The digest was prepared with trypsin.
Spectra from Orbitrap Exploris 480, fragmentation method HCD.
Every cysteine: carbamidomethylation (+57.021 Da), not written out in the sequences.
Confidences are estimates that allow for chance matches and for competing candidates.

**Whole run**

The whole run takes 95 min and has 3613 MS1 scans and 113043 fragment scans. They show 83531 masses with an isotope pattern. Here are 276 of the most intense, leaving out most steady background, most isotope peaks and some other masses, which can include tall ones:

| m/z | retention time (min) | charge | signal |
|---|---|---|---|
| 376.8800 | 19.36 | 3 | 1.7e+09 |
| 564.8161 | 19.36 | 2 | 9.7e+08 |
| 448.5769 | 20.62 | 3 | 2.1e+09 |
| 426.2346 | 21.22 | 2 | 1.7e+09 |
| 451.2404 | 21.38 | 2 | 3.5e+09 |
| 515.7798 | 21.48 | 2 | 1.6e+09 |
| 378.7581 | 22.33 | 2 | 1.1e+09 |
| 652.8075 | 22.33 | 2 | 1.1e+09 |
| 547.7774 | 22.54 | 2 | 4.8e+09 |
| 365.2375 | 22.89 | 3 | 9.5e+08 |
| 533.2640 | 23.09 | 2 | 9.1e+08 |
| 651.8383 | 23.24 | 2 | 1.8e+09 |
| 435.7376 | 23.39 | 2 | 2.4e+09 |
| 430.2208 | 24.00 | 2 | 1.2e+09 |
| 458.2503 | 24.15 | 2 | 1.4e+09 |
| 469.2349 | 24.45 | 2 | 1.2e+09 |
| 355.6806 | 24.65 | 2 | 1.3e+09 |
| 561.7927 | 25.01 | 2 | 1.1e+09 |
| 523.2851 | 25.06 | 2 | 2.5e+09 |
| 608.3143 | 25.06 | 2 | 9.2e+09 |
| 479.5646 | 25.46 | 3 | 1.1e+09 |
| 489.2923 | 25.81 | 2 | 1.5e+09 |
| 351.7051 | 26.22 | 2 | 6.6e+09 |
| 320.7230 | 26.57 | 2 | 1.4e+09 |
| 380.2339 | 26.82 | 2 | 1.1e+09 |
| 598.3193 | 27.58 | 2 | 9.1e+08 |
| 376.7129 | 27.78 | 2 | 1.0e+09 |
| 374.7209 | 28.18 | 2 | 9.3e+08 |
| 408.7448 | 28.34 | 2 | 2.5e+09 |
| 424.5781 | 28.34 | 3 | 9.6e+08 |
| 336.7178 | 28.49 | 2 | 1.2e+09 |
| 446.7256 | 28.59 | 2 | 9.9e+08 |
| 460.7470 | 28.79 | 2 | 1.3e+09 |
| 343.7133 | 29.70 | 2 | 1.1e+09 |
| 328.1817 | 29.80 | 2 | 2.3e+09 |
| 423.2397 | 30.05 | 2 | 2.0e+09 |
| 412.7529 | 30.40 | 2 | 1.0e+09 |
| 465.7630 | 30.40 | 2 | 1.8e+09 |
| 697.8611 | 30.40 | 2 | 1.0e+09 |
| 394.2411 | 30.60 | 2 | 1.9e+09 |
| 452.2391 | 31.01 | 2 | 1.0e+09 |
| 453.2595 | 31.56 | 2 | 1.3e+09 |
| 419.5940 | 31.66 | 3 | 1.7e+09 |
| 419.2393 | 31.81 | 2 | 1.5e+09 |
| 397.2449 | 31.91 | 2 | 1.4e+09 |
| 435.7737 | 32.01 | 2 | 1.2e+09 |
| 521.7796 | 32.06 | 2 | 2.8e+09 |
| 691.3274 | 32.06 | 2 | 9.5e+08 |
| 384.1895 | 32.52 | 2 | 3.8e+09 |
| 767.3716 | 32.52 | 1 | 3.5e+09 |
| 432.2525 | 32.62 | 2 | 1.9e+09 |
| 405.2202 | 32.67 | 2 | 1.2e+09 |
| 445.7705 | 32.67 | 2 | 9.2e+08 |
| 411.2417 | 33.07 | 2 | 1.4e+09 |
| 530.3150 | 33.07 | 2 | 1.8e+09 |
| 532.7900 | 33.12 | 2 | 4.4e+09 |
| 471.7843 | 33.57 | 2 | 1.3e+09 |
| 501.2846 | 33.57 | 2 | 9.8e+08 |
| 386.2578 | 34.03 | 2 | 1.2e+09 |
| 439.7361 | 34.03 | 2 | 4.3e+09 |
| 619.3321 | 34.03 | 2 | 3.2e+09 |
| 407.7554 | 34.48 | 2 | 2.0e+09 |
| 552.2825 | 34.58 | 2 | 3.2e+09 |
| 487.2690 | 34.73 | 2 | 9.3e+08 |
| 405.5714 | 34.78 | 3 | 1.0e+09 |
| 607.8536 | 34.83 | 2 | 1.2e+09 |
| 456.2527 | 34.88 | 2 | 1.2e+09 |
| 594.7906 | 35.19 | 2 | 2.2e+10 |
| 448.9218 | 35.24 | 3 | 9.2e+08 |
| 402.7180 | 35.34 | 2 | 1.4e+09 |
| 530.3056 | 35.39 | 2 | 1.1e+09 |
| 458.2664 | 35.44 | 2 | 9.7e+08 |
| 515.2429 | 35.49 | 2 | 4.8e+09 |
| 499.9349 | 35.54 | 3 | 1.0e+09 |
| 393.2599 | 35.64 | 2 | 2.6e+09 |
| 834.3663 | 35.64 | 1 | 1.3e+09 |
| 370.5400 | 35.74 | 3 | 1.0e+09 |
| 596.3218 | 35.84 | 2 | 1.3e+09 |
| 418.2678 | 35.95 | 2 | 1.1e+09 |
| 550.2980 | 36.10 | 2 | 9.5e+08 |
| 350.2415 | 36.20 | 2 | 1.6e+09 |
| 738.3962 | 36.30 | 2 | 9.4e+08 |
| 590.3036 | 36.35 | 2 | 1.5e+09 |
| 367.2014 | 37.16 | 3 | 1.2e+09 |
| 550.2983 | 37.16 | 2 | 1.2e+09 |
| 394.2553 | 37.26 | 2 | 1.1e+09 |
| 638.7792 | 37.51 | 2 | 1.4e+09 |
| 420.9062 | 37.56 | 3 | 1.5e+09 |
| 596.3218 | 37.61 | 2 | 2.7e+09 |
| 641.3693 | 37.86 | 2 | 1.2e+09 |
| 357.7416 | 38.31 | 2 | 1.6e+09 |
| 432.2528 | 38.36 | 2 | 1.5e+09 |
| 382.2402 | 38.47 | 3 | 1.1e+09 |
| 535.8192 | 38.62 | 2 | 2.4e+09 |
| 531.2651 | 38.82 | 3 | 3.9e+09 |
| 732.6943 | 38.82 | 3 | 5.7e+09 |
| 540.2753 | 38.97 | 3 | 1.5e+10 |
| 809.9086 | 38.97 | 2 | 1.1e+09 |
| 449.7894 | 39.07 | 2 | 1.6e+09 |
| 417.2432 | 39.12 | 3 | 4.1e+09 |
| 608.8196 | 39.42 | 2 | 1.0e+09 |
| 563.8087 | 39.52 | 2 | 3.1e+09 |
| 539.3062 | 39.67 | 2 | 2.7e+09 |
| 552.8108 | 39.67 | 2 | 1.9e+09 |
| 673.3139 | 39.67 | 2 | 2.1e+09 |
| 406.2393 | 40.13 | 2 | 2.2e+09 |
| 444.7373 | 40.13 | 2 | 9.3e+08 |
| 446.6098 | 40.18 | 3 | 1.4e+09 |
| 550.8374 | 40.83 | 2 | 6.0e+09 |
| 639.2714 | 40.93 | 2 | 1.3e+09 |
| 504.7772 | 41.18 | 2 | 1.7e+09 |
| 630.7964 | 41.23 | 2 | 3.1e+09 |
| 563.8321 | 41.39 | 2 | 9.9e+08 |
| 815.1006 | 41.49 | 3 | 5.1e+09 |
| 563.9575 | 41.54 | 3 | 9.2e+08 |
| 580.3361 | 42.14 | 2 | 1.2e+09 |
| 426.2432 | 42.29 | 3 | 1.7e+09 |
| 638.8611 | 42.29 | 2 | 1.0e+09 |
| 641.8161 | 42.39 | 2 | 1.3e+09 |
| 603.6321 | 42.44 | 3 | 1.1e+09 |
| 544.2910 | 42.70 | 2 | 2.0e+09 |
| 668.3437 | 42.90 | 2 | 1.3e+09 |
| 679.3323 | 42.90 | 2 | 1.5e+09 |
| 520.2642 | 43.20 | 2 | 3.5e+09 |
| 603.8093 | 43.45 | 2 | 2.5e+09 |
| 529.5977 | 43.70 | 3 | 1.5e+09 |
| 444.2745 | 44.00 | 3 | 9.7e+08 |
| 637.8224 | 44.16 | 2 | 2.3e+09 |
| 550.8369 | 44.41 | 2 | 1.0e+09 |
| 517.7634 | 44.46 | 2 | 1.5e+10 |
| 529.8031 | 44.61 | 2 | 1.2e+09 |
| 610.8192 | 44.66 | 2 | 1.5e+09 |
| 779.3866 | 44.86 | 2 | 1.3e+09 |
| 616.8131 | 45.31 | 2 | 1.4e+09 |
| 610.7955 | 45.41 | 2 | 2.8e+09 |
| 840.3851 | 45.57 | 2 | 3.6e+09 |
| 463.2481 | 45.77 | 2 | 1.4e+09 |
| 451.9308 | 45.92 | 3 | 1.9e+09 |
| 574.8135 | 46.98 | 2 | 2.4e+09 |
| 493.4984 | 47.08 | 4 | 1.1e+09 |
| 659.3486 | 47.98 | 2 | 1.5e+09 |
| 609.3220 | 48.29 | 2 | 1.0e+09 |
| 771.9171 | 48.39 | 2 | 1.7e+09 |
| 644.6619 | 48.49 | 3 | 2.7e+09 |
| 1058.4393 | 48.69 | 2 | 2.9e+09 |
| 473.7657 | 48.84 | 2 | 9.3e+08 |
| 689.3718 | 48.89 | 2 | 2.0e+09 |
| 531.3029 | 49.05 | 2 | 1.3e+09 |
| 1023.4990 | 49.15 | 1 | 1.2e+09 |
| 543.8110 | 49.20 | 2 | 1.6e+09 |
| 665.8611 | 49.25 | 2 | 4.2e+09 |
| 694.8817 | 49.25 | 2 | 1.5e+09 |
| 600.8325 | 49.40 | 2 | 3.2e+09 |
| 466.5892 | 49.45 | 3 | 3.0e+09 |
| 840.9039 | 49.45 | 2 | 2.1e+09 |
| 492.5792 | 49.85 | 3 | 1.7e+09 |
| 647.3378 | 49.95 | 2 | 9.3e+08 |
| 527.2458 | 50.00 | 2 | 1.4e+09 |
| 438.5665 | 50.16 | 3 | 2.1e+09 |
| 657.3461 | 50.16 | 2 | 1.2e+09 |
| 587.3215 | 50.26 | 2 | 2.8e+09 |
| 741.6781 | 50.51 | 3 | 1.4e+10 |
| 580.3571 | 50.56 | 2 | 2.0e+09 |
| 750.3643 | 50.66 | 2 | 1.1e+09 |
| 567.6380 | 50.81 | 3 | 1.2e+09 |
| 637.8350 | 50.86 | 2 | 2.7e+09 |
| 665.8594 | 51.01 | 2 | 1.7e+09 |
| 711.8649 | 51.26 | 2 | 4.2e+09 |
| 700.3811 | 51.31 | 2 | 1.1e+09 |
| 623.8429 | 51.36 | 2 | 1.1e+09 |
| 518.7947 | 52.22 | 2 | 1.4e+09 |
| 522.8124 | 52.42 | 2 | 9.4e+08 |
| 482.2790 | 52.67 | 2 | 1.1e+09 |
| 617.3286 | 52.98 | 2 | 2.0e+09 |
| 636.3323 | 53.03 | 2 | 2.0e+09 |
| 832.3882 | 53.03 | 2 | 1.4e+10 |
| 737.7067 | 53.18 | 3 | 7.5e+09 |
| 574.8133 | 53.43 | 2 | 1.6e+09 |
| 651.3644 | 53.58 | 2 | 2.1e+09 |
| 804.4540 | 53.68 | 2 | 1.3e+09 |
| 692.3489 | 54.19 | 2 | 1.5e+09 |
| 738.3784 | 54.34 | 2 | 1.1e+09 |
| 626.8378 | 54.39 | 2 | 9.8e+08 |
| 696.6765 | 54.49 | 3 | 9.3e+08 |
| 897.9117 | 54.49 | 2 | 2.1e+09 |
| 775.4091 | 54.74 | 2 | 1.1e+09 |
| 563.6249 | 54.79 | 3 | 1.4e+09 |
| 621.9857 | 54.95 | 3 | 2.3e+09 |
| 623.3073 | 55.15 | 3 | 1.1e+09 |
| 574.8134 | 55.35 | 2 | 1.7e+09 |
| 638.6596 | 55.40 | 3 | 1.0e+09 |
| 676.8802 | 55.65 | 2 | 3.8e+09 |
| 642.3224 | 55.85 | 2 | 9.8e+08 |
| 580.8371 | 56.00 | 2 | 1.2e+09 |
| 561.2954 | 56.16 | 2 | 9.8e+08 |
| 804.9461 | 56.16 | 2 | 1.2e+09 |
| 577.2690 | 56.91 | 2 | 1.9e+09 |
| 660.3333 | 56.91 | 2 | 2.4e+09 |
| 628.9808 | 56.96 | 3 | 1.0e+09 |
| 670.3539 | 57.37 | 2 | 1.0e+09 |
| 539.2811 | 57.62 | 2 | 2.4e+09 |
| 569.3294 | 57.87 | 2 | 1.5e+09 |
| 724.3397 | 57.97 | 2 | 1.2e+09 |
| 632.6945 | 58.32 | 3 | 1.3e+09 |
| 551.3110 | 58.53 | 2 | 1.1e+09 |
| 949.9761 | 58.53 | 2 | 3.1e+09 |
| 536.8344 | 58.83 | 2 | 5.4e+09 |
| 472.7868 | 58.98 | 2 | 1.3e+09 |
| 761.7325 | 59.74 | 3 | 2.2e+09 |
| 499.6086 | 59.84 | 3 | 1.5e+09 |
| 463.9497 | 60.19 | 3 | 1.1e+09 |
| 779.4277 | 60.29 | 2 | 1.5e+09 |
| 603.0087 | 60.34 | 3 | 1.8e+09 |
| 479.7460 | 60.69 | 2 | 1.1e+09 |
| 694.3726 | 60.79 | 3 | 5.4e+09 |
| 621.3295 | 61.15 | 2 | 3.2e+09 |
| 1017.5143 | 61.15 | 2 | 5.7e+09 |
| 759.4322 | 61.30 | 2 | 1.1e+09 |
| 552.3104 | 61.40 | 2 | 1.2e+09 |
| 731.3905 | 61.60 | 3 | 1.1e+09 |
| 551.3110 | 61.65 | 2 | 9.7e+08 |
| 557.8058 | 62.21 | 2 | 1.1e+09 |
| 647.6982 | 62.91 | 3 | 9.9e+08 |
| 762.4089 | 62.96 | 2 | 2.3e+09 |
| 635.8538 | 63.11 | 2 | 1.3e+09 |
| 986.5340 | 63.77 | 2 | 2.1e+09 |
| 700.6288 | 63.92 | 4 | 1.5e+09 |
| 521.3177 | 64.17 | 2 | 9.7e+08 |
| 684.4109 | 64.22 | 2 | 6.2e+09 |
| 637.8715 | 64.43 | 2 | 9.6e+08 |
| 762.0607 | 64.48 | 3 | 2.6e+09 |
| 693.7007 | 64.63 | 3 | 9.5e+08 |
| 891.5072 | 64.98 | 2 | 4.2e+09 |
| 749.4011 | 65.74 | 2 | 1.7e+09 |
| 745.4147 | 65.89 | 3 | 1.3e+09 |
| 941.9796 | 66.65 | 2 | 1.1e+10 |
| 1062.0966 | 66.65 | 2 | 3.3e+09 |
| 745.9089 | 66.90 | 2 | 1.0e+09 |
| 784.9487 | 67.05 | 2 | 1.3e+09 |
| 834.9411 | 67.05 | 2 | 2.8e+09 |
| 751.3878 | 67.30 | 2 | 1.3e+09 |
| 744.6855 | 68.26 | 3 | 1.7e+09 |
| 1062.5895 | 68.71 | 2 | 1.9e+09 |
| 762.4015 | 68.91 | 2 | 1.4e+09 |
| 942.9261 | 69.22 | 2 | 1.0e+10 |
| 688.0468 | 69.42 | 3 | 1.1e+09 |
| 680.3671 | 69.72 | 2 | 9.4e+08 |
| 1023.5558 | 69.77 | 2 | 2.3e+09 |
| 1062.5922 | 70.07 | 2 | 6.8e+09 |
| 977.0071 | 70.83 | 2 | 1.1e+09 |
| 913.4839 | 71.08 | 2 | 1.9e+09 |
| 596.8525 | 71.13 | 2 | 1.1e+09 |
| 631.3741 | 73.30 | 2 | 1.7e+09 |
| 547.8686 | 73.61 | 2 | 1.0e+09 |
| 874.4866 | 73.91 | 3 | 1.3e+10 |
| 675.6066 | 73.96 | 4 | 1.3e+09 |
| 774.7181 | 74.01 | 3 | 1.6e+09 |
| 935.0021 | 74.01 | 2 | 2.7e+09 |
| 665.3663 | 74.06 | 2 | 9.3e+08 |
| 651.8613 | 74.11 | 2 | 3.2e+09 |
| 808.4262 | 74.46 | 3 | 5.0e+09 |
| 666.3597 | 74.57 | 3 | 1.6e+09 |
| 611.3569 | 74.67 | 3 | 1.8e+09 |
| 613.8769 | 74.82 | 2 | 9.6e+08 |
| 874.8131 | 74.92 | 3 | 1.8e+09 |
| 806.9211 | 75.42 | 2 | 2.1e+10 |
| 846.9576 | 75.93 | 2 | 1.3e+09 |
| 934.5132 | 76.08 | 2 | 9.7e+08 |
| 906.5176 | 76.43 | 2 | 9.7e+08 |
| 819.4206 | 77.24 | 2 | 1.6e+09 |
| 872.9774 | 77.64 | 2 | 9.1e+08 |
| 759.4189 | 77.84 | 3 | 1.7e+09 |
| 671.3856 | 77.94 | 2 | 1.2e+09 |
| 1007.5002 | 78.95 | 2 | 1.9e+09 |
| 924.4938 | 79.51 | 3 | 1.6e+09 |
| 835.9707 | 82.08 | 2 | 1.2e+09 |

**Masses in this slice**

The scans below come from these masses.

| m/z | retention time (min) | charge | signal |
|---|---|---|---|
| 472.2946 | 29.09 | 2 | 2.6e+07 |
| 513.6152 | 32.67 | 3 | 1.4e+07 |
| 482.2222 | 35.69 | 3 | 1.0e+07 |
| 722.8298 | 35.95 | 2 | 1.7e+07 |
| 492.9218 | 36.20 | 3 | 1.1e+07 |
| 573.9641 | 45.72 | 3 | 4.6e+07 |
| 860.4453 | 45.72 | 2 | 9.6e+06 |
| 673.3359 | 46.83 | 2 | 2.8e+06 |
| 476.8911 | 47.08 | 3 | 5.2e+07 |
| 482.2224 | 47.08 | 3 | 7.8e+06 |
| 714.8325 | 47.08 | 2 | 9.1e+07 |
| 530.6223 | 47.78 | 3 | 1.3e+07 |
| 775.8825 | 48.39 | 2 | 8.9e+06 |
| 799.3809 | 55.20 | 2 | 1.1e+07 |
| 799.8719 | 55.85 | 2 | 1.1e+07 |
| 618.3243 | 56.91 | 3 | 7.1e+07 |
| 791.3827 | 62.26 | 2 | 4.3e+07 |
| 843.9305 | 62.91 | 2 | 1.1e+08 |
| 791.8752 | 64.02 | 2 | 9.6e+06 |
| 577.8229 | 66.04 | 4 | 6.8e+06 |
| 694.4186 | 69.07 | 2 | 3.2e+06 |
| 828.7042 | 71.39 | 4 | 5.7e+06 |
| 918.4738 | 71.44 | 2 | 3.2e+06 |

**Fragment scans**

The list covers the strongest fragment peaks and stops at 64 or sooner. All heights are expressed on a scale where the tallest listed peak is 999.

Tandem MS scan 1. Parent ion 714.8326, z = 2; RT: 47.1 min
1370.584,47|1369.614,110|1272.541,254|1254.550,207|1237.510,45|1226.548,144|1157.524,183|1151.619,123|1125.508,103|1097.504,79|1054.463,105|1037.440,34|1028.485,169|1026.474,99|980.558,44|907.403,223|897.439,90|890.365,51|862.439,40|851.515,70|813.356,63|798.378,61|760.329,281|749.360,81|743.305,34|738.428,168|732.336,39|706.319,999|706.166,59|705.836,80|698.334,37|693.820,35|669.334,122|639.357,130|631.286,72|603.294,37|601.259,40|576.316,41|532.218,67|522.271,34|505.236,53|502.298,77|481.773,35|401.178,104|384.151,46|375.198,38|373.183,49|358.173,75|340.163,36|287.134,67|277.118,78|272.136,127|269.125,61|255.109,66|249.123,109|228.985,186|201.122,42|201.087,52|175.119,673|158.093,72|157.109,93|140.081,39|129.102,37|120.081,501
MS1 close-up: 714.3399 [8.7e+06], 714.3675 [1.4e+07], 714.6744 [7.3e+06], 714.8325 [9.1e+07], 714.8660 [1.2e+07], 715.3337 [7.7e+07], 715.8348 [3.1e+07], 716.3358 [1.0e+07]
Top candidate: RDEMVEFFAER
Assignment confidence: 99%
Not ruled out: -
Annotated peaks:
120.081: imm. F
157.109: y1-H2O
158.093: y1-NH3
175.119: y1
201.087: int(AE)
249.123: int(EF-CO)
255.109: b2-NH3
272.136: b2
277.118: int(EF)
287.134: y2-NH3
358.173: y3-NH3
373.183: a3
375.198: y3
384.151: b3-NH3
401.178: b3
505.236: y4-NH3
522.271: y4
532.218: b4
603.294: a5
631.286: b5
669.334: y5
705.836: precursor-H2O++
706.319: precursor-NH3++
732.336: a6
743.305: b6-NH3
760.329: b6
798.378: y6
890.365: b7-NH3
897.439: y7
907.403: b7
1026.474: a8
1028.485: y8
1037.440: b8-NH3
1054.463: b8
1097.504: a9
1125.508: b9
1157.524: y9
1226.548: a10
1237.510: b10-NH3
1254.550: b10
1272.541: y10

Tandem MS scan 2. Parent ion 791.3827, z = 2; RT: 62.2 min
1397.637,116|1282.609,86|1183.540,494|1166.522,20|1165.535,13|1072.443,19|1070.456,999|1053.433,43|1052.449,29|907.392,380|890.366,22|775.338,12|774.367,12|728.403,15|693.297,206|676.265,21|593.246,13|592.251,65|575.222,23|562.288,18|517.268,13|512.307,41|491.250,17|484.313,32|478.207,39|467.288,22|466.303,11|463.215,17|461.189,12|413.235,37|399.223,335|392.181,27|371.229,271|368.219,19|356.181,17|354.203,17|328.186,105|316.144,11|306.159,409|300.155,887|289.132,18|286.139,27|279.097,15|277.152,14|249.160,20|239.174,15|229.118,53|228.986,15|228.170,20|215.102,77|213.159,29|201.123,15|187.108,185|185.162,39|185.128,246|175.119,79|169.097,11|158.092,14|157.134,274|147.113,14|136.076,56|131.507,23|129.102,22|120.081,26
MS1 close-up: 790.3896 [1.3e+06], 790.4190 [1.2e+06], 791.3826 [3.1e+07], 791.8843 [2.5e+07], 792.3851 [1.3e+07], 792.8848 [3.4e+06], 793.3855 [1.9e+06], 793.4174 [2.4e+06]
Top candidate: ALDVIYDVTNGDMR
Assignment confidence: 99%
Not ruled out: -
Annotated peaks:
136.076: imm. Y
157.134: a2
158.092: y1-NH3
175.119: y1
185.128: b2
187.108: int(DV-CO)
201.123: int(VT)
213.159: int(VI)
215.102: int(DV)
229.118: int(LD)
249.160: int(IY-CO)
277.152: int(IY)
279.097: int(YD)
289.132: y2-NH3
300.155: b3
306.159: y2
328.186: int(LDV)
371.229: a4
392.181: int(IYD)
399.223: b4
478.207: y4
484.313: a5
491.250: int(DVIY)
512.307: b5
575.222: y5-NH3
592.251: y5
676.265: y6-NH3
693.297: y6
775.338: y7-NH3
890.366: y8-NH3
907.392: y8
1052.449: y9-H2O
1053.433: y9-NH3
1070.456: y9
1165.535: y10-H2O
1166.522: y10-NH3
1183.540: y10
1282.609: y11
1397.637: y12

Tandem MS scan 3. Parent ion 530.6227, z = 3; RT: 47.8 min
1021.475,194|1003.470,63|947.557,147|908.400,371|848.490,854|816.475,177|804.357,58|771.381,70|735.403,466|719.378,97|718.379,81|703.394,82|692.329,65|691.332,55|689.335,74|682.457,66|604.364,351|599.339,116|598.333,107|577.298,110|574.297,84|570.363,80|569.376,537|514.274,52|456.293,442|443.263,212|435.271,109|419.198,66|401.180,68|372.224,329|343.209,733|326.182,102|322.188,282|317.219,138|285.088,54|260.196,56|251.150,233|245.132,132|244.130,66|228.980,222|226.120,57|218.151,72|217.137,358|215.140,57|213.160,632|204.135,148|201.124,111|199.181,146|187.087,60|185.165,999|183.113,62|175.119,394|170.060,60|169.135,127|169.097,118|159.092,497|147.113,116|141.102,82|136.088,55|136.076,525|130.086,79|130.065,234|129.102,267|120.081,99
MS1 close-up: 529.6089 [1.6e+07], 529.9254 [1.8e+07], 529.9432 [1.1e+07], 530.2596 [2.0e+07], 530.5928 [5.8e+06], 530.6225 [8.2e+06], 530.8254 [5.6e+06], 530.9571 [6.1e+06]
Top candidate: YGDKIDTDIIIPAR
Assignment confidence: 98%
Not ruled out: -
Annotated peaks:
136.076: imm. Y
175.119: y1
326.182: y3-NH3
343.209: y3
456.293: y4
569.376: y5
577.298: b5
682.457: y6
692.329: b6
908.400: b8
1003.470: b9-H2O
1021.475: b9

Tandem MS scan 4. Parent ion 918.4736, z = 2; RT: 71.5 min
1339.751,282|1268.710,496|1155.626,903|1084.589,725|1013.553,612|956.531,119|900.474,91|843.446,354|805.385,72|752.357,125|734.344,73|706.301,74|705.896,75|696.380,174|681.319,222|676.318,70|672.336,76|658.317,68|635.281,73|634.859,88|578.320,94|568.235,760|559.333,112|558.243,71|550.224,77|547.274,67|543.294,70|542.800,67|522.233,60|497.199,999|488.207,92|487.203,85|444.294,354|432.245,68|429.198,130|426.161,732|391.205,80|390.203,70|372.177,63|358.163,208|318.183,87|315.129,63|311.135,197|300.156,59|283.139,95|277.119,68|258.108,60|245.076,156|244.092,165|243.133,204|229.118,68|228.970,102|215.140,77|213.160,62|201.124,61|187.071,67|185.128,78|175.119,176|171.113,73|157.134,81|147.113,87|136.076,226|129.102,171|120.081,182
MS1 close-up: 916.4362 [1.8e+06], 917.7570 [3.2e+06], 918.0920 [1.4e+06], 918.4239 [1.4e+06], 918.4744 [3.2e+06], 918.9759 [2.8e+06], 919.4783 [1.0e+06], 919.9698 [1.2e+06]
Top candidate: [-17.0265]-QAGADAALAAGIFHDGVIR
Assignment confidence: 99%
Not ruled out: -
Annotated peaks:
120.081: imm. F
157.134: int(AL-CO)
171.113: int(GI)
175.119: y1
185.128: int(AL)
187.071: int(AD)
213.160: int(VI)
244.092: int(GAD)
258.108: int(ADA)
283.139: a4
311.135: b4
315.129: int(AGAD)
318.183: int(GIF)
426.161: b5
444.294: y4
497.199: b6
542.800: y10++
550.224: b7-H2O
568.235: b7
578.320: y11++
634.859: y12++
681.319: b8
696.380: y6
705.896: y14++
734.344: b9-H2O
752.357: b9
805.385: b10-H2O
843.446: y7
956.531: y8
1013.553: y9
1084.589: y10
1155.626: y11
1268.710: y12
1339.751: y13

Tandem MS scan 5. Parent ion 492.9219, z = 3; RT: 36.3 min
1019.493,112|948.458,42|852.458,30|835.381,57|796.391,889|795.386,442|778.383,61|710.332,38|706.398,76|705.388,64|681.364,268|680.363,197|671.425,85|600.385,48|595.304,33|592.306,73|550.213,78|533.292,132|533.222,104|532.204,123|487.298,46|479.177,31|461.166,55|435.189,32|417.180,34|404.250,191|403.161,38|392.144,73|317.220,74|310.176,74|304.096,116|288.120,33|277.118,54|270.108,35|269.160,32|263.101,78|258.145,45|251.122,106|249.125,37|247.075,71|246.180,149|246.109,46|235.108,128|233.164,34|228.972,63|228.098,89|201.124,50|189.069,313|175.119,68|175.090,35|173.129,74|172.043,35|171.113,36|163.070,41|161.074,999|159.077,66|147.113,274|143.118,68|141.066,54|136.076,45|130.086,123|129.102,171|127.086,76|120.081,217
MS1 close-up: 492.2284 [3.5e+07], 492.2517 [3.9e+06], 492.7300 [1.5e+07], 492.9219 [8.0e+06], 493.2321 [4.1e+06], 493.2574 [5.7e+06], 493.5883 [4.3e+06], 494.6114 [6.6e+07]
Top candidate: ISSAVAICHLDYK
Assignment confidence: 90%
Not ruled out: -
Annotated peaks:
129.102: y1-H2O
130.086: y1-NH3
136.076: imm. Y
147.113: y1
173.129: a2
201.124: b2
310.176: y2
595.304: y10++
835.381: y6
948.458: y7
1019.493: y8

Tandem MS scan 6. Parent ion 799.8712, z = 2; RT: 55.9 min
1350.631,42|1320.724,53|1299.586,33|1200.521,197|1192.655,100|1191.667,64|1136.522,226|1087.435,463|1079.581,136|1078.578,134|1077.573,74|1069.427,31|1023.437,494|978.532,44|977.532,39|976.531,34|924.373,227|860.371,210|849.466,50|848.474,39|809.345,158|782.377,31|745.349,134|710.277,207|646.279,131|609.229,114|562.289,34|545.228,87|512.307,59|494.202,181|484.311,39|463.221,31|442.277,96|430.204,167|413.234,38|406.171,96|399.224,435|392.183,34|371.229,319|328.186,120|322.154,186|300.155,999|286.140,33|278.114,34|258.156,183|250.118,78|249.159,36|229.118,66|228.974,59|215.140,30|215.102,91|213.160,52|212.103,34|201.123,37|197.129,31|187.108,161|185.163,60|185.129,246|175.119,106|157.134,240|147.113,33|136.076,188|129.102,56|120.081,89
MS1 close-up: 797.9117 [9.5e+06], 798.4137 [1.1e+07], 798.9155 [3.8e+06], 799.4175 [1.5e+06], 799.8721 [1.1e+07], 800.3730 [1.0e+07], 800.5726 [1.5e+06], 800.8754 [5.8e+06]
Relative to scan 2, the neutral mass is about 16.98 Da heavier. The peaks in common include scan 2's b2, b3, b4, b5 and y1. Moved by the same mass: scan 2's y5 to 609.229, y6 to 710.277, y8 to 924.373, y9 to 1087.435, y10 to 1200.521.
Top candidate: ALDVIYDVTN[+0.9840]GDM[+15.9949]R
Assignment confidence: 99%
Not ruled out: -
Annotated peaks:
136.076: imm. Y
157.134: a2
175.119: y1
185.129: b2
185.163: int(VI-CO)
187.108: int(DV-CO)
201.123: int(VT)
213.160: int(VI)
215.102: int(DV)
229.118: int(LD)
258.156: y2-CH4SO
300.155: b3
322.154: y2
328.186: int(LDV)
371.229: a4
392.183: int(IYD)
399.224: b4
430.204: y4-CH4SO
484.311: a5
494.202: y4
512.307: b5
545.228: y5-CH4SO
609.229: y5
646.279: y6-CH4SO
710.277: y6
745.349: y7-CH4SO
809.345: y7
860.371: y8-CH4SO
924.373: y8
1023.437: y9-CH4SO
1069.427: y9-H2O
1087.435: y9
1136.522: y10-CH4SO
1200.521: y10
1299.586: y11

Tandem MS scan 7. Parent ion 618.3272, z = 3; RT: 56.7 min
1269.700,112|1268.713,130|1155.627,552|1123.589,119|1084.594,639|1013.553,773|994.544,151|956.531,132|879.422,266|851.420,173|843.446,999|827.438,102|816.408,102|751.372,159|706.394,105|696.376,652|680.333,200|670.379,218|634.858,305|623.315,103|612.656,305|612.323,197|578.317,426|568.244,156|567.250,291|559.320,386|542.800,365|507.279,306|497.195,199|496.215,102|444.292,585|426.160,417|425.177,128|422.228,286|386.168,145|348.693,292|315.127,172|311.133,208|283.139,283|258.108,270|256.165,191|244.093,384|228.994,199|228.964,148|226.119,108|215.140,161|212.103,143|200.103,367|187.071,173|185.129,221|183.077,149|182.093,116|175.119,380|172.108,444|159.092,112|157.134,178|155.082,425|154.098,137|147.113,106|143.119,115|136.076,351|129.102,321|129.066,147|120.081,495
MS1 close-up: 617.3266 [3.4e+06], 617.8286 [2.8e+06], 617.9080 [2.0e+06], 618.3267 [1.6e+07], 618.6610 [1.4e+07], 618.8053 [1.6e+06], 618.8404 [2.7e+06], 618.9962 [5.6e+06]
Relative to scan 4, this peptide measures about 17.03 Da heavier. Shared peaks include scan 4's y8, y9, y10, y10++, y11, y11++, y12 and y12++.
Top candidate: QAGADAALAAGIFHDGVIR
Assignment confidence: 99%
Not ruled out: -
Annotated peaks:
120.081: imm. F
129.066: int(AG)
157.134: int(AL-CO)
172.108: a2
175.119: y1
182.093: b2-H2O
183.077: b2-NH3
185.129: int(AL)
187.071: int(AD)
200.103: b2
244.093: int(GAD)
256.165: int(AAL)
258.108: int(ADA)
311.133: b4-NH3
348.693: y6++
422.228: y7++
425.177: b5-H2O
426.160: b5-NH3
444.292: y4
496.215: b6-H2O
497.195: b6-NH3
507.279: y9++
542.800: y10++
559.320: y5
567.250: b7-H2O
578.317: y11++
612.323: precursor-H2O+++
612.656: precursor-NH3+++
634.858: y12++
670.379: y13++
680.333: b8-H2O
696.376: y6
751.372: b9-H2O
827.438: y17++
843.446: y7
956.531: y8
1013.553: y9
1084.594: y10
1155.627: y11
1268.713: y12

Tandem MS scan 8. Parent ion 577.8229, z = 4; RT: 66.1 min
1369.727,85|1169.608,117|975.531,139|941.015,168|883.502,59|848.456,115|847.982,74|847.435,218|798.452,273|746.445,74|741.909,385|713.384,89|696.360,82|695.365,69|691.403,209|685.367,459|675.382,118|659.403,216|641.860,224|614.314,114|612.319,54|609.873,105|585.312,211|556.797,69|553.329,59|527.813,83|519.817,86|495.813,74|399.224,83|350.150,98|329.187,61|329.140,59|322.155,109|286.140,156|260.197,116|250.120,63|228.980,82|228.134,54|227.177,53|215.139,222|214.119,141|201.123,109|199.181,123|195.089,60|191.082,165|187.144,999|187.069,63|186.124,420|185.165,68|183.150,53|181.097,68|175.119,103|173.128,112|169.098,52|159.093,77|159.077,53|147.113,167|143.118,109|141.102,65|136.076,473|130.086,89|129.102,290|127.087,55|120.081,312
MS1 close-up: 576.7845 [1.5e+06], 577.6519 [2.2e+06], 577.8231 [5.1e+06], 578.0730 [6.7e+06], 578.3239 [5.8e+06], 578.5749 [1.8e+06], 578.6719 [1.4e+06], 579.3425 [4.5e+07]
Top candidate: TLNVDAVIISIGHKGDLGNMLK
Assignment confidence: 99%
Not ruled out: -
Annotated peaks:
129.102: y1-H2O
130.086: y1-NH3
147.113: y1
159.077: int(DA-CO)
173.128: int(IS-CO)
186.124: int(KG)
187.069: int(DA)
187.144: a2
195.089: int(GH)
199.181: int(II-CO)
201.123: int(IS)
214.119: int(NV)
215.139: b2
227.177: int(II)
228.134: int(LN)
260.197: y2
286.140: int(VDA)
399.224: int(DAVI)
556.797: y10++
585.312: y11++
614.314: b6
675.382: y6
685.367: y13++
695.365: b7-H2O
696.360: b7-NH3
713.384: b7
741.909: y14++
798.452: y15++
847.435: y8
847.982: y16++
883.502: y17++
941.015: y18++
975.531: y9
1169.608: y11
1369.727: y13

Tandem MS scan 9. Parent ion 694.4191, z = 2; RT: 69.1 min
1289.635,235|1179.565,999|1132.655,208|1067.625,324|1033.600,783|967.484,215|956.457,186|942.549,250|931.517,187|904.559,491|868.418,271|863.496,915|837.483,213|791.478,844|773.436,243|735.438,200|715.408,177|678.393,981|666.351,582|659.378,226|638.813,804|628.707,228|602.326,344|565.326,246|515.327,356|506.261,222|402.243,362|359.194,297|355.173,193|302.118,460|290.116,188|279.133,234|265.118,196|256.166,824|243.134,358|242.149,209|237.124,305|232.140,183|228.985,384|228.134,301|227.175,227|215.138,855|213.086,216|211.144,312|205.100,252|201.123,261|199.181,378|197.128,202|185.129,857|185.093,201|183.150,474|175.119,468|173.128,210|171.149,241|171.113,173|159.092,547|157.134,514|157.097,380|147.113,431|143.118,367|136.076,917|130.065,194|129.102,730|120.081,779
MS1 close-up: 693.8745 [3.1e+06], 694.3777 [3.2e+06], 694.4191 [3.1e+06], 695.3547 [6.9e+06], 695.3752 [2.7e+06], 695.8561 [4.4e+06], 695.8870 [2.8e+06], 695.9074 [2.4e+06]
Top candidate: ALAVGIGAGIGTIFK
Assignment confidence: 99%
Not ruled out: -
Annotated peaks:
120.081: imm. F
129.102: y1-H2O
147.113: y1
157.134: a2
185.129: b2
228.134: int(AVG)
242.149: int(IGA)
256.166: b3
565.326: y5
735.438: y7
863.496: y9
1033.600: y11
1132.655: y12

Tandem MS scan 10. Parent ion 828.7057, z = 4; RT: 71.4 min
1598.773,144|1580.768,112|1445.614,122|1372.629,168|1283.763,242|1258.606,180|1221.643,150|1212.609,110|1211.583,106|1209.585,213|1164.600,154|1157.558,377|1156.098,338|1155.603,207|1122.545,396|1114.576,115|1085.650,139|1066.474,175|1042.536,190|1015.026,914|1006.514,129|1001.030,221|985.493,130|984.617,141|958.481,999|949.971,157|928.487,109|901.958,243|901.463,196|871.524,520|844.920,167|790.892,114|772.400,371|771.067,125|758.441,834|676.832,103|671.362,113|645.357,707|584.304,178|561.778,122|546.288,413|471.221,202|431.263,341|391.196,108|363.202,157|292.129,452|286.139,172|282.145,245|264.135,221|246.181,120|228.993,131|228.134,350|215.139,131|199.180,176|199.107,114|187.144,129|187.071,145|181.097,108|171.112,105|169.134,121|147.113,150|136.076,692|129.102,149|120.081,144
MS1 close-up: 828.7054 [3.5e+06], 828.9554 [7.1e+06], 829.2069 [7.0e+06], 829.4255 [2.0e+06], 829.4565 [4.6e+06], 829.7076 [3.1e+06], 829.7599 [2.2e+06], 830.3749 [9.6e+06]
Top candidate: LNVDENPK[+14.0157]TADK[+14.0157]FGIMNIPTTLILVDGQVK
Assignment confidence: 10%
Not ruled out: LNVDENPKTAD[+14.0157]K[+14.0157]FGIMNIPTTLILVDGQVK - 10%; LNVD[+14.0157]ENPKTADK[+14.0157]FGIMNIPTTLILVDGQVK - 5%
Annotated peaks under the best match:
120.081: imm. F
129.102: y1-H2O
147.113: y1
171.112: int(GI)
181.097: int(PT-H2O)
187.071: int(AD)
187.144: int(TL-CO)
199.107: int(PT)
215.139: int(TL)
228.134: b2
246.181: y2
431.263: y4
546.288: y5
645.357: y6
758.441: y7
871.524: y8
901.463: b16++
901.958: b16++ isotope
949.971: b17-NH3++
958.481: b17++
984.617: y9
1006.514: b18-NH3++
1015.026: b18++
1085.650: y10
1155.603: b21-H2O++
1156.098: b21-H2O++ isotope
1164.600: b21++
1211.583: b11
1283.763: y12

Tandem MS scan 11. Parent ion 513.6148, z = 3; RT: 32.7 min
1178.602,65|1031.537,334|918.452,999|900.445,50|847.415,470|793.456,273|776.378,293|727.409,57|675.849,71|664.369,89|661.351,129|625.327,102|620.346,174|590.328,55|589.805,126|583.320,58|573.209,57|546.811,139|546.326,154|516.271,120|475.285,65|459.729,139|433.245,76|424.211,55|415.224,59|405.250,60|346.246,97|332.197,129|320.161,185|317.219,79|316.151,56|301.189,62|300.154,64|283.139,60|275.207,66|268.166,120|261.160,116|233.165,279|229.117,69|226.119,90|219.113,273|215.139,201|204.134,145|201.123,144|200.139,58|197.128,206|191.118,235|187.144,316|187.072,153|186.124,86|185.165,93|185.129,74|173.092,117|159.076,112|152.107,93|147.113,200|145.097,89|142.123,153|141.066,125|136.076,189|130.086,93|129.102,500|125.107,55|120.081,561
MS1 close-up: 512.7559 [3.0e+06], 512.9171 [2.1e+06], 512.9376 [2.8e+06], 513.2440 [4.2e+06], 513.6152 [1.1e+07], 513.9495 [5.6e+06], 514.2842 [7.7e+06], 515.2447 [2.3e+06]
Top candidate: ADLFGNKPLHEIGK
Assignment confidence: 99%
Not ruled out: -
Annotated peaks:
120.081: imm. F
129.102: y1-H2O
130.086: y1-NH3
147.113: y1
159.076: a2
186.124: y2-H2O
187.072: b2
204.134: y2
300.154: b3
317.219: y3
546.811: y10++
583.320: y5
590.328: int(PLHEI)
620.346: y11++
793.456: y7

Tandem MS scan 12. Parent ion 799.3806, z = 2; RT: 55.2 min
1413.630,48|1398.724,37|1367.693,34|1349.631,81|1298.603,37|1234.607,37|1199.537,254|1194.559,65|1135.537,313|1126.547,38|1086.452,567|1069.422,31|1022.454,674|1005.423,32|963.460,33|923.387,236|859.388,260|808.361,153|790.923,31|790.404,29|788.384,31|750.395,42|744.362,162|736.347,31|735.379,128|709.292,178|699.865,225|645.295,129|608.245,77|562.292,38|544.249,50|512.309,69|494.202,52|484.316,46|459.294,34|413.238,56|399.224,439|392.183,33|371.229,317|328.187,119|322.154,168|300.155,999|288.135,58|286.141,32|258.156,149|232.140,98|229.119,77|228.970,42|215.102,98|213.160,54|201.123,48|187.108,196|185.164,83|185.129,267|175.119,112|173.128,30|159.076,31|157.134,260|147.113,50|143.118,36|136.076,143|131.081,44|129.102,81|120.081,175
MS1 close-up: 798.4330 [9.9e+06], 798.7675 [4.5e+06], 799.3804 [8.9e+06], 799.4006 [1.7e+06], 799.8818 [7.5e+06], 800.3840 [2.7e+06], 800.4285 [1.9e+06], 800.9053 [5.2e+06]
Compared with scan 6, this peptide measures about 0.98 Da lighter. The peaks in common include that scan's b2, b3, b4, b5, y1, y2 and y4. Shifted by that mass: that scan's y5 to 608.245, y6 to 709.292, y7 to 808.361, y8 to 923.387, y9 to 1086.452.
Top candidate: ALDVIYDVTNGDM[+15.9949]R
Assignment confidence: 99%
Not ruled out: -
Annotated peaks:
136.076: imm. Y
157.134: a2
173.128: int(VT-CO)
175.119: y1
185.129: b2
185.164: int(VI-CO)
187.108: int(DV-CO)
201.123: int(VT)
213.160: int(VI)
215.102: int(DV)
229.119: int(LD)
258.156: y2-CH4SO
300.155: b3
322.154: y2
328.187: int(LDV)
371.229: a4
392.183: int(IYD)
399.224: b4
484.316: a5
494.202: y4
512.309: b5
544.249: y5-CH4SO
608.245: y5
645.295: y6-CH4SO
709.292: y6
744.362: y7-CH4SO
790.404: b7
808.361: y7
859.388: y8-CH4SO
923.387: y8
1022.454: y9-CH4SO
1069.422: y9-NH3
1086.452: y9
1135.537: y10-CH4SO
1199.537: y10
1234.607: y11-CH4SO
1298.603: y11
1349.631: y12-CH4SO
1413.630: y12

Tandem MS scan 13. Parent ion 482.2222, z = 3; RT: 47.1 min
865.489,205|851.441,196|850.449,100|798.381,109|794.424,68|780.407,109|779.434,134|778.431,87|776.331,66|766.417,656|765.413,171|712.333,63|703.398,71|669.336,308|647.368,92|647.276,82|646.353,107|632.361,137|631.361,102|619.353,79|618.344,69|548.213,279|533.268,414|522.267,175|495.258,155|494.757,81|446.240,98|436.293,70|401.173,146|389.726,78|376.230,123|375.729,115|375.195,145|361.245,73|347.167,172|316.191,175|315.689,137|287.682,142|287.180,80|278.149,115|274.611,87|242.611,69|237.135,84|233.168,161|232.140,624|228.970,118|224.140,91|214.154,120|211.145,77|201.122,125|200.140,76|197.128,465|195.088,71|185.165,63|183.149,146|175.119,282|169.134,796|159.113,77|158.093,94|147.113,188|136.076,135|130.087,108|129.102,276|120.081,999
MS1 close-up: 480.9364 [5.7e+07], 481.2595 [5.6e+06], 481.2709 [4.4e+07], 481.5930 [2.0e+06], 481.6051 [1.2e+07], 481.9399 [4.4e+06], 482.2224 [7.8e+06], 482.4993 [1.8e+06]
Relative to scan 1, the neutral mass is about 15.99 Da heavier. The peaks in common include scan 1's b3, y1, y3, y4, y5 and y6. Moved by the same mass: that scan's b4 to 548.213, b5 to 647.276, b6 to 776.331.
Top candidate: RDEM[+15.9949]VEFFAER
Assignment confidence: 99%
Not ruled out: -
Annotated peaks:
120.081: imm. F
158.093: y1-NH3
175.119: y1
274.611: b4++
375.195: y3
401.173: b3
522.267: y4
548.213: b4
647.276: b5
669.336: y5
776.331: b6
798.381: y6

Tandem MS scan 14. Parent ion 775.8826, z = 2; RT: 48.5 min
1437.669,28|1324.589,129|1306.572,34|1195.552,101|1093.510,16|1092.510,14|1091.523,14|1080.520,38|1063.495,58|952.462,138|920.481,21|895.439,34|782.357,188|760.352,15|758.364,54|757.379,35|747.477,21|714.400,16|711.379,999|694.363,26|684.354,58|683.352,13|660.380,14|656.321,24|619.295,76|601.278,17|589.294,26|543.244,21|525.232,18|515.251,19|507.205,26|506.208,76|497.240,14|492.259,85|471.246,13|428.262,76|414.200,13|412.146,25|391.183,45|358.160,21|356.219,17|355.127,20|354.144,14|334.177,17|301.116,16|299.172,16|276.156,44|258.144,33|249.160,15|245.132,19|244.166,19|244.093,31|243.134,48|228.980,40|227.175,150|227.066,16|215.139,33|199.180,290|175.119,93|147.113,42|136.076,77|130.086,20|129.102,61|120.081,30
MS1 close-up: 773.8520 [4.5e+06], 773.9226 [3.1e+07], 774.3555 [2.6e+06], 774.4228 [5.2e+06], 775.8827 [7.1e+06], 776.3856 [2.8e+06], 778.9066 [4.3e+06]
Top candidate: ILEDQGIYLDDEK
Assignment confidence: 99%
Not ruled out: -
Annotated peaks:
129.102: y1-H2O
130.086: y1-NH3
136.076: imm. Y
147.113: y1
199.180: a2
215.139: int(LE-CO)
227.175: b2
243.134: int(LE)
244.093: int(DQ)
258.144: y2-H2O
276.156: y2
299.172: int(QGI)
301.116: int(DQG)
334.177: int(GIY)
356.219: b3
358.160: int(LED)
391.183: y3
414.200: int(DQGI)
471.246: b4
506.208: y4
507.205: int(YLDD)
601.278: y5-H2O
619.295: y5
656.321: b6
782.357: y6
895.439: y7
952.462: y8
1063.495: y9-NH3
1080.520: y9
1195.552: y10
1306.572: y11-H2O
1324.589: y11
1437.669: y12

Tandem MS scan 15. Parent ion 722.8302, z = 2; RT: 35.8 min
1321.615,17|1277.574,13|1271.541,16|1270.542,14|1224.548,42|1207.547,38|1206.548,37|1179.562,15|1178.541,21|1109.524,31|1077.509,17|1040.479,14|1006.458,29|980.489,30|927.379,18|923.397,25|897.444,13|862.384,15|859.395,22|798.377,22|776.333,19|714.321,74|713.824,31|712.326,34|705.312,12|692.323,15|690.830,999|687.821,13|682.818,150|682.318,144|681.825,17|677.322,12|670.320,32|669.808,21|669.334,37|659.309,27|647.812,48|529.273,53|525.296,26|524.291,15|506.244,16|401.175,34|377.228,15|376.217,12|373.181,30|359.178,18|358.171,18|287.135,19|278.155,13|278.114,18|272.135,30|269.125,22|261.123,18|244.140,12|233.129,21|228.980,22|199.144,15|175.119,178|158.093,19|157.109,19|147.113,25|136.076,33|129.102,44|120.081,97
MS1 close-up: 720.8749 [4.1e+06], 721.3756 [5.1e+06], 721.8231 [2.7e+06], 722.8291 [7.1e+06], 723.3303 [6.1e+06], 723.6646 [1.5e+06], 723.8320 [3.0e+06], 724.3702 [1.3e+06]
Same neutral mass as scan 13, at another charge, but 11 min earlier. Recurring here: scan 13's b3, y1, y5 and y6.
Top candidate: RDEM[+15.9949]VEFFAER
Assignment confidence: 99%
Not ruled out: -
Annotated peaks:
120.081: imm. F
157.109: y1-H2O
158.093: y1-NH3
175.119: y1
244.140: a2
272.135: b2
287.135: y2-NH3
358.171: y3-NH3
373.181: a3
401.175: b3
669.334: y5
690.830: precursor-CH4SO++
712.326: b6-CH4SO
713.824: precursor-H2O++
714.321: precursor-NH3++
798.377: y6
859.395: b7-CH4SO
897.444: y7
923.397: b7
980.489: y8-CH4SO
1006.458: b8-CH4SO
1109.524: y9-CH4SO
1206.548: b10-CH4SO
1207.547: b10-CH4SO isotope
1224.548: y10-CH4SO
1270.542: b10
1271.541: b10 isotope

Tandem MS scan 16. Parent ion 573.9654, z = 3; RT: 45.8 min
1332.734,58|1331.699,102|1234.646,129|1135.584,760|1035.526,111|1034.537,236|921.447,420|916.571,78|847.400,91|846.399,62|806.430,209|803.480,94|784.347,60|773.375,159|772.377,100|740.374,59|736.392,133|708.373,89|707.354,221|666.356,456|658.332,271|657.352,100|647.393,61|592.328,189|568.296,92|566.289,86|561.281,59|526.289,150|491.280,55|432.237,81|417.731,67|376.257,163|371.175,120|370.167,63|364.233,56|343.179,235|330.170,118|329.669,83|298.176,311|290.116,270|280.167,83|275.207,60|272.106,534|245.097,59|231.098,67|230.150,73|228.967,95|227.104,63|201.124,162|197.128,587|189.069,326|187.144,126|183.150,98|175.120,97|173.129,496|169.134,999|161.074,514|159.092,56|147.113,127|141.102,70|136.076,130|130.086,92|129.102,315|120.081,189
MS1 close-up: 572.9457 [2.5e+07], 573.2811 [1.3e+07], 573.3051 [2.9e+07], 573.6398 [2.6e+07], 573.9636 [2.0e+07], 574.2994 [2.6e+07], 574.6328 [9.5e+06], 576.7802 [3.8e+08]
Top candidate: GMTVPVTLDVDTDTKK
Assignment confidence: 99%
Not ruled out: -
Annotated peaks:
129.102: y1-H2O
130.086: y1-NH3
147.113: y1
161.074: a2
169.134: int(VP-CO)
173.129: int(TV-CO)
189.069: b2
197.128: int(VP)
201.124: int(TV)
230.150: int(TK)
272.106: b3-H2O
275.207: y2
280.167: int(TVP-H2O)
290.116: b3
298.176: int(TVP)
371.175: b4-H2O
376.257: y3
491.280: y4
526.289: int(PVTLD)
568.296: y10++
592.328: y5
657.352: y12-H2O++
666.356: y12++
707.354: y6
806.430: y7
921.447: y8
1034.537: y9
1135.584: y10
1234.646: y11
1331.699: y12

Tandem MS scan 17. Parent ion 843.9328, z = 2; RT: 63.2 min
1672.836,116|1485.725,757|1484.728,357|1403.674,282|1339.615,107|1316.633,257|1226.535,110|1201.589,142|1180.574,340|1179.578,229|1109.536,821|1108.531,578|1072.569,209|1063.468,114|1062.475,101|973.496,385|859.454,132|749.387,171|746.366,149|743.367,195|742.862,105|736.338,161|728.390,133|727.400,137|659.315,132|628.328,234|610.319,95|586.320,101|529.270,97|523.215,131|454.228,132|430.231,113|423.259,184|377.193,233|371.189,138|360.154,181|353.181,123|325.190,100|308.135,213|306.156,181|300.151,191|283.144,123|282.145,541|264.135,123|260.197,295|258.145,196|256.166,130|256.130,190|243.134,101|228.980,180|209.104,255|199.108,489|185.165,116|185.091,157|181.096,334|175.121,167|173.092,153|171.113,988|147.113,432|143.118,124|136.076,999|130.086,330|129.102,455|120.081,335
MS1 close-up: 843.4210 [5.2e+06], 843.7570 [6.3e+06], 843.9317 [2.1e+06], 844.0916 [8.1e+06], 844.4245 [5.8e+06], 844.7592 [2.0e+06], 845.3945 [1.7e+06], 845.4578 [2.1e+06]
Top candidate: VALSDEVNLEELAER
Assignment confidence: 99%
Not ruled out: -
Annotated peaks:
143.118: a2
171.113: b2
175.121: y1
430.231: y7++
746.366: y6
859.454: y7
973.496: y8
1072.569: y9
1316.633: y11
1403.674: y12

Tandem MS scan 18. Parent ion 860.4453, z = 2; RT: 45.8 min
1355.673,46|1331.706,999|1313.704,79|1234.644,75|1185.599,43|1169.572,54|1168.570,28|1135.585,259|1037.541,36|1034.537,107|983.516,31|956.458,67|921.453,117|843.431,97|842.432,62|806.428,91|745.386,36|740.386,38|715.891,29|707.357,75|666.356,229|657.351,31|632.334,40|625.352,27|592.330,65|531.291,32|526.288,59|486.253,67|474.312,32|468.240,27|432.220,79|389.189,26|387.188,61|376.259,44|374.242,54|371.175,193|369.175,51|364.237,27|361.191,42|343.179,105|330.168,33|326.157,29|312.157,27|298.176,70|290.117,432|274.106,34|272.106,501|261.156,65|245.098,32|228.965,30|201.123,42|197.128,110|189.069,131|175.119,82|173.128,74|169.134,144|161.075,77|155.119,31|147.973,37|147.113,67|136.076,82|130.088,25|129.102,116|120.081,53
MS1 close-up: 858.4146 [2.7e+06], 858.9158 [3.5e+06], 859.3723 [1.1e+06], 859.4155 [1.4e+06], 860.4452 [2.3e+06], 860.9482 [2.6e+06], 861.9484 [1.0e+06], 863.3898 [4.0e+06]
Same neutral mass as scan 16, in a different charge state and at about the same time. Recurring here: scan 16's y6, y7, y8, y9, y10, y11, y12 and y12++.
Top candidate: GMTVPVTLDVDTDTKK
Assignment confidence: 99%
Not ruled out: -
Annotated peaks:
129.102: y1-H2O
130.088: y1-NH3
147.113: y1
161.075: a2
169.134: int(VP-CO)
173.128: int(TV-CO)
189.069: b2
197.128: int(VP)
201.123: int(TV)
272.106: b3-H2O
290.117: b3
298.176: int(TVP)
312.157: int(TLD-H2O)
330.168: int(TLD)
361.191: a4
371.175: b4-H2O
376.259: y3
389.189: b4
526.288: int(PVTLD)
592.330: y5
625.352: int(PVTLDV)
657.351: y12-H2O++
666.356: y12++
707.357: y6
715.891: y13++
806.428: y7
921.453: y8
1034.537: y9
1135.585: y10
1234.644: y11
1313.704: y12-H2O
1331.706: y12

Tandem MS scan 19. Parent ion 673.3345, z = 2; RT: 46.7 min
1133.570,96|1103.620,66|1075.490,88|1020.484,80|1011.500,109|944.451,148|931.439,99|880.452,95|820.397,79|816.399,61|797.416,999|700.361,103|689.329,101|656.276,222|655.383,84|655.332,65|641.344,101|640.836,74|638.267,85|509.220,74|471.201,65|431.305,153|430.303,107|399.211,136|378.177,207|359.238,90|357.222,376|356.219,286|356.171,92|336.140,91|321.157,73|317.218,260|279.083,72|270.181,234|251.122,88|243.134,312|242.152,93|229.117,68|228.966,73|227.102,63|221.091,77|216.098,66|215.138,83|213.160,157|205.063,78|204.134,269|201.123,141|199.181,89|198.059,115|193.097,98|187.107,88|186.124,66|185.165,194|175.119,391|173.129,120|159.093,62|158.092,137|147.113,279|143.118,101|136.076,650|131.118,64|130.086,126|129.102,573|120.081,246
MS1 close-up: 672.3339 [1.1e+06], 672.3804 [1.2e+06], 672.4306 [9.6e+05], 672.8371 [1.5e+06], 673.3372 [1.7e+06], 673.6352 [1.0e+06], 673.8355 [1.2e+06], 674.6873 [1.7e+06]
Top candidate: GVIMM[+15.9949]PPEDALR selected as M+1
Assignment confidence: 99%
Not ruled out: -
Annotated peaks:
129.102: a2
158.092: y1-NH3
175.119: y1
270.181: b3
359.238: y3
399.211: y7++
640.836: precursor-CH4SO++
700.361: y6
797.416: y7
880.452: y8-CH4SO
944.451: y8
1075.490: y9

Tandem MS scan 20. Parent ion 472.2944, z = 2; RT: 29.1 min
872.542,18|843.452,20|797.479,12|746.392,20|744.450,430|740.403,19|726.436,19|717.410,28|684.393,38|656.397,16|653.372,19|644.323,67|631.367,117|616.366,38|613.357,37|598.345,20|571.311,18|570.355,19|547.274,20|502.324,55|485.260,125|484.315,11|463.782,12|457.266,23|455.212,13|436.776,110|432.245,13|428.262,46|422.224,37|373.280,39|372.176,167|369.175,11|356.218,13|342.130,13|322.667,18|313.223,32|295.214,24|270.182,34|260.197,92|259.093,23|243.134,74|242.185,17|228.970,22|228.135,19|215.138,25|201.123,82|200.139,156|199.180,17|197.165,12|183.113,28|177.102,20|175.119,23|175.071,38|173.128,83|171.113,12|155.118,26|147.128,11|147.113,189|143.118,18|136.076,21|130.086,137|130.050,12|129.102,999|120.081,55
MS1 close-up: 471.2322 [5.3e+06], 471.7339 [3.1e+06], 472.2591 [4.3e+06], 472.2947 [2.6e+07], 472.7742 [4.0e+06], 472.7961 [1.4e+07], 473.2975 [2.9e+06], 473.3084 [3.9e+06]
Top candidate: EIAKELLK
Assignment confidence: 40%
Not ruled out: EIAKEIIK - 40%
Annotated peaks under the best match:
129.102: y1-H2O
130.086: y1-NH3
147.113: y1
215.138: a2
242.185: y2-H2O
243.134: b2
260.197: y2
373.280: y3
463.782: precursor-NH3++
484.315: y4-H2O
502.324: y4
571.311: b5
656.397: a6
684.393: b6
797.479: b7

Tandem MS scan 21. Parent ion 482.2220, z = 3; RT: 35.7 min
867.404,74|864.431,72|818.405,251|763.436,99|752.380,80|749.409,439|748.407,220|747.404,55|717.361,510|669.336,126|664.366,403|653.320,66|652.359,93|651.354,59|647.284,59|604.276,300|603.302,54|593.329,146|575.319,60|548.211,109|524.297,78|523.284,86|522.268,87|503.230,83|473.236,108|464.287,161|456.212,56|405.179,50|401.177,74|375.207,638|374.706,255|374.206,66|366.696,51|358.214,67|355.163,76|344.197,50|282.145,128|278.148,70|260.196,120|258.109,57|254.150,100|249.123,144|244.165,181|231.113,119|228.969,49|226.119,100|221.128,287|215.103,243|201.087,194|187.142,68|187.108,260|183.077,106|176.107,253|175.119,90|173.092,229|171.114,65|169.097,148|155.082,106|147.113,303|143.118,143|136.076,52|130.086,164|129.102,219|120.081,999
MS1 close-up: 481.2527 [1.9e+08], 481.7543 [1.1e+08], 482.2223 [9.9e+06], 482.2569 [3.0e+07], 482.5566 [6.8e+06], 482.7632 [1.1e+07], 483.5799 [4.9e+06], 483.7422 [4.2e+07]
The same precursor as scan 13, but 11 min earlier. Shared peaks include scan 13's b3, b4, b5, y1, y4 and y5.
Top candidate: RDEM[+15.9949]VEFFAER
Assignment confidence: 99%
Not ruled out: -
Annotated peaks:
120.081: imm. F
175.119: y1
401.177: b3
522.268: y4
548.211: b4
647.284: b5
669.336: y5

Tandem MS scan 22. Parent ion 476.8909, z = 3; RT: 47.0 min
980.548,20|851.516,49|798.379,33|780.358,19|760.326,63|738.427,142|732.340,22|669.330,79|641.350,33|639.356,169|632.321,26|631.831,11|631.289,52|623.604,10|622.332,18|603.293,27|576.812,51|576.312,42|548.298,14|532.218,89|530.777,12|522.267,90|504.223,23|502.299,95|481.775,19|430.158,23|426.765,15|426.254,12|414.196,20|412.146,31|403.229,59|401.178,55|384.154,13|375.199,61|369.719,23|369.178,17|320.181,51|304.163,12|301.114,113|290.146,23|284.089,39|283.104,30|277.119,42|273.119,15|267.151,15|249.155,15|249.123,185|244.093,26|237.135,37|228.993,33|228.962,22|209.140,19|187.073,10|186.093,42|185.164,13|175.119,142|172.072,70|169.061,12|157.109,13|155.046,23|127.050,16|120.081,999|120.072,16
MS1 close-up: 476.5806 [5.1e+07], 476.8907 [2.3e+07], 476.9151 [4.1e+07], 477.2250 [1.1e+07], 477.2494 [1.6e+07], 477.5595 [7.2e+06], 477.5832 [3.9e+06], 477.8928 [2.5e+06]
The same neutral mass as scan 1, at another charge and at about the same time. Shared peaks include that scan's b4, b5, b6, y1, y3, y4, y5 and y6.
Top candidate: RDEMVEFFAER
Assignment confidence: 99%
Not ruled out: -
Annotated peaks:
120.081: imm. F
157.109: y1-H2O
175.119: y1
249.123: int(EF-CO)
277.119: int(EF)
304.163: y2
375.199: y3
384.154: b3-NH3
401.178: b3
504.223: a4
522.267: y4
532.218: b4
603.293: a5
631.289: b5
669.330: y5
732.340: a6
760.326: b6
798.379: y6

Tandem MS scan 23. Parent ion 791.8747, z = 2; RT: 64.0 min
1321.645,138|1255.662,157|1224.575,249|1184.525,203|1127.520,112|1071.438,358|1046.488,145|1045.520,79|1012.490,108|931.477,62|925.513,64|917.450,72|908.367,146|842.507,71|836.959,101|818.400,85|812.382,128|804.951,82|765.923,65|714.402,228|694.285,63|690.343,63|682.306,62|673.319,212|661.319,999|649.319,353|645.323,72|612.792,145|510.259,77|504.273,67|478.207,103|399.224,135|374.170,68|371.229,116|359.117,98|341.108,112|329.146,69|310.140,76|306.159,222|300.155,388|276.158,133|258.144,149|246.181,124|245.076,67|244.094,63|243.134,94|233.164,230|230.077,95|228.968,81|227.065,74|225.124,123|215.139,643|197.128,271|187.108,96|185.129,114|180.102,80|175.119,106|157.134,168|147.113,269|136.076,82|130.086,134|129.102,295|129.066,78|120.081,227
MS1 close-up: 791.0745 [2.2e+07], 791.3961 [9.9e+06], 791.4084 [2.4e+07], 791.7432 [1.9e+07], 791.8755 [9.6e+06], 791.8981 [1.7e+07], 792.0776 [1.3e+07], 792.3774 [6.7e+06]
Compared with scan 2, this peptide measures about 0.98 Da heavier. Recurring here: scan 2's b2, b3, b4, y1, y2 and y4. Shifted by that mass: that scan's y6 to 694.285, y8 to 908.367, y9 to 1071.438, y10 to 1184.525.
Top candidate: ALDVIYDVTN[+0.9840]GDMR
Assignment confidence: 95%
Not ruled out: -
Annotated peaks:
136.076: imm. Y
157.134: a2
175.119: y1
185.129: b2
300.155: b3
306.159: y2
371.229: a4
399.224: b4
478.207: y4
694.285: y6
908.367: y8
1071.438: y9
1184.525: y10

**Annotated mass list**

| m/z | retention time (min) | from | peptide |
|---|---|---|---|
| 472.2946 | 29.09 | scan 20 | EIAKELLK (only a guess) |
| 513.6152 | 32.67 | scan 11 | ADLFGNKPLHEIGK |
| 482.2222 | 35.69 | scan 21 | RDEM[+15.9949]VEFFAER |
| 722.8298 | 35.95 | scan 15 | RDEM[+15.9949]VEFFAER |
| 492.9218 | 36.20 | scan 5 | ISSAVAICHLDYK |
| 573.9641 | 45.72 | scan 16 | GMTVPVTLDVDTDTKK |
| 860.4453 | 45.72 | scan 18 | GMTVPVTLDVDTDTKK |
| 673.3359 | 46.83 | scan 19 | GVIMM[+15.9949]PPEDALR selected as M+1 |
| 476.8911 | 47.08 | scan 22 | RDEMVEFFAER |
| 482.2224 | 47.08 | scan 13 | RDEM[+15.9949]VEFFAER |
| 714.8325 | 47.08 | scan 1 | RDEMVEFFAER |
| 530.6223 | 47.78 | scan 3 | YGDKIDTDIIIPAR |
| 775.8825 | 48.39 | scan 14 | ILEDQGIYLDDEK |
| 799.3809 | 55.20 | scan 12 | ALDVIYDVTNGDM[+15.9949]R |
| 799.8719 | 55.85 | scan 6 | ALDVIYDVTN[+0.9840]GDM[+15.9949]R |
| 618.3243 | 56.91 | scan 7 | QAGADAALAAGIFHDGVIR |
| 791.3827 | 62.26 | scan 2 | ALDVIYDVTNGDMR |
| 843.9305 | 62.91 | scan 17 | VALSDEVNLEELAER |
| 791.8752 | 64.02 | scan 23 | ALDVIYDVTN[+0.9840]GDMR |
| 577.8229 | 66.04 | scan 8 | TLNVDAVIISIGHKGDLGNMLK |
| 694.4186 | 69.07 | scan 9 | ALAVGIGAGIGTIFK |
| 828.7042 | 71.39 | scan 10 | LNVDENPK[+14.0157]TADK[+14.0157]FGIMNIPTTLILVDGQVK (only a guess) |
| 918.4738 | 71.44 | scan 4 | [-17.0265]-QAGADAALAAGIFHDGVIR |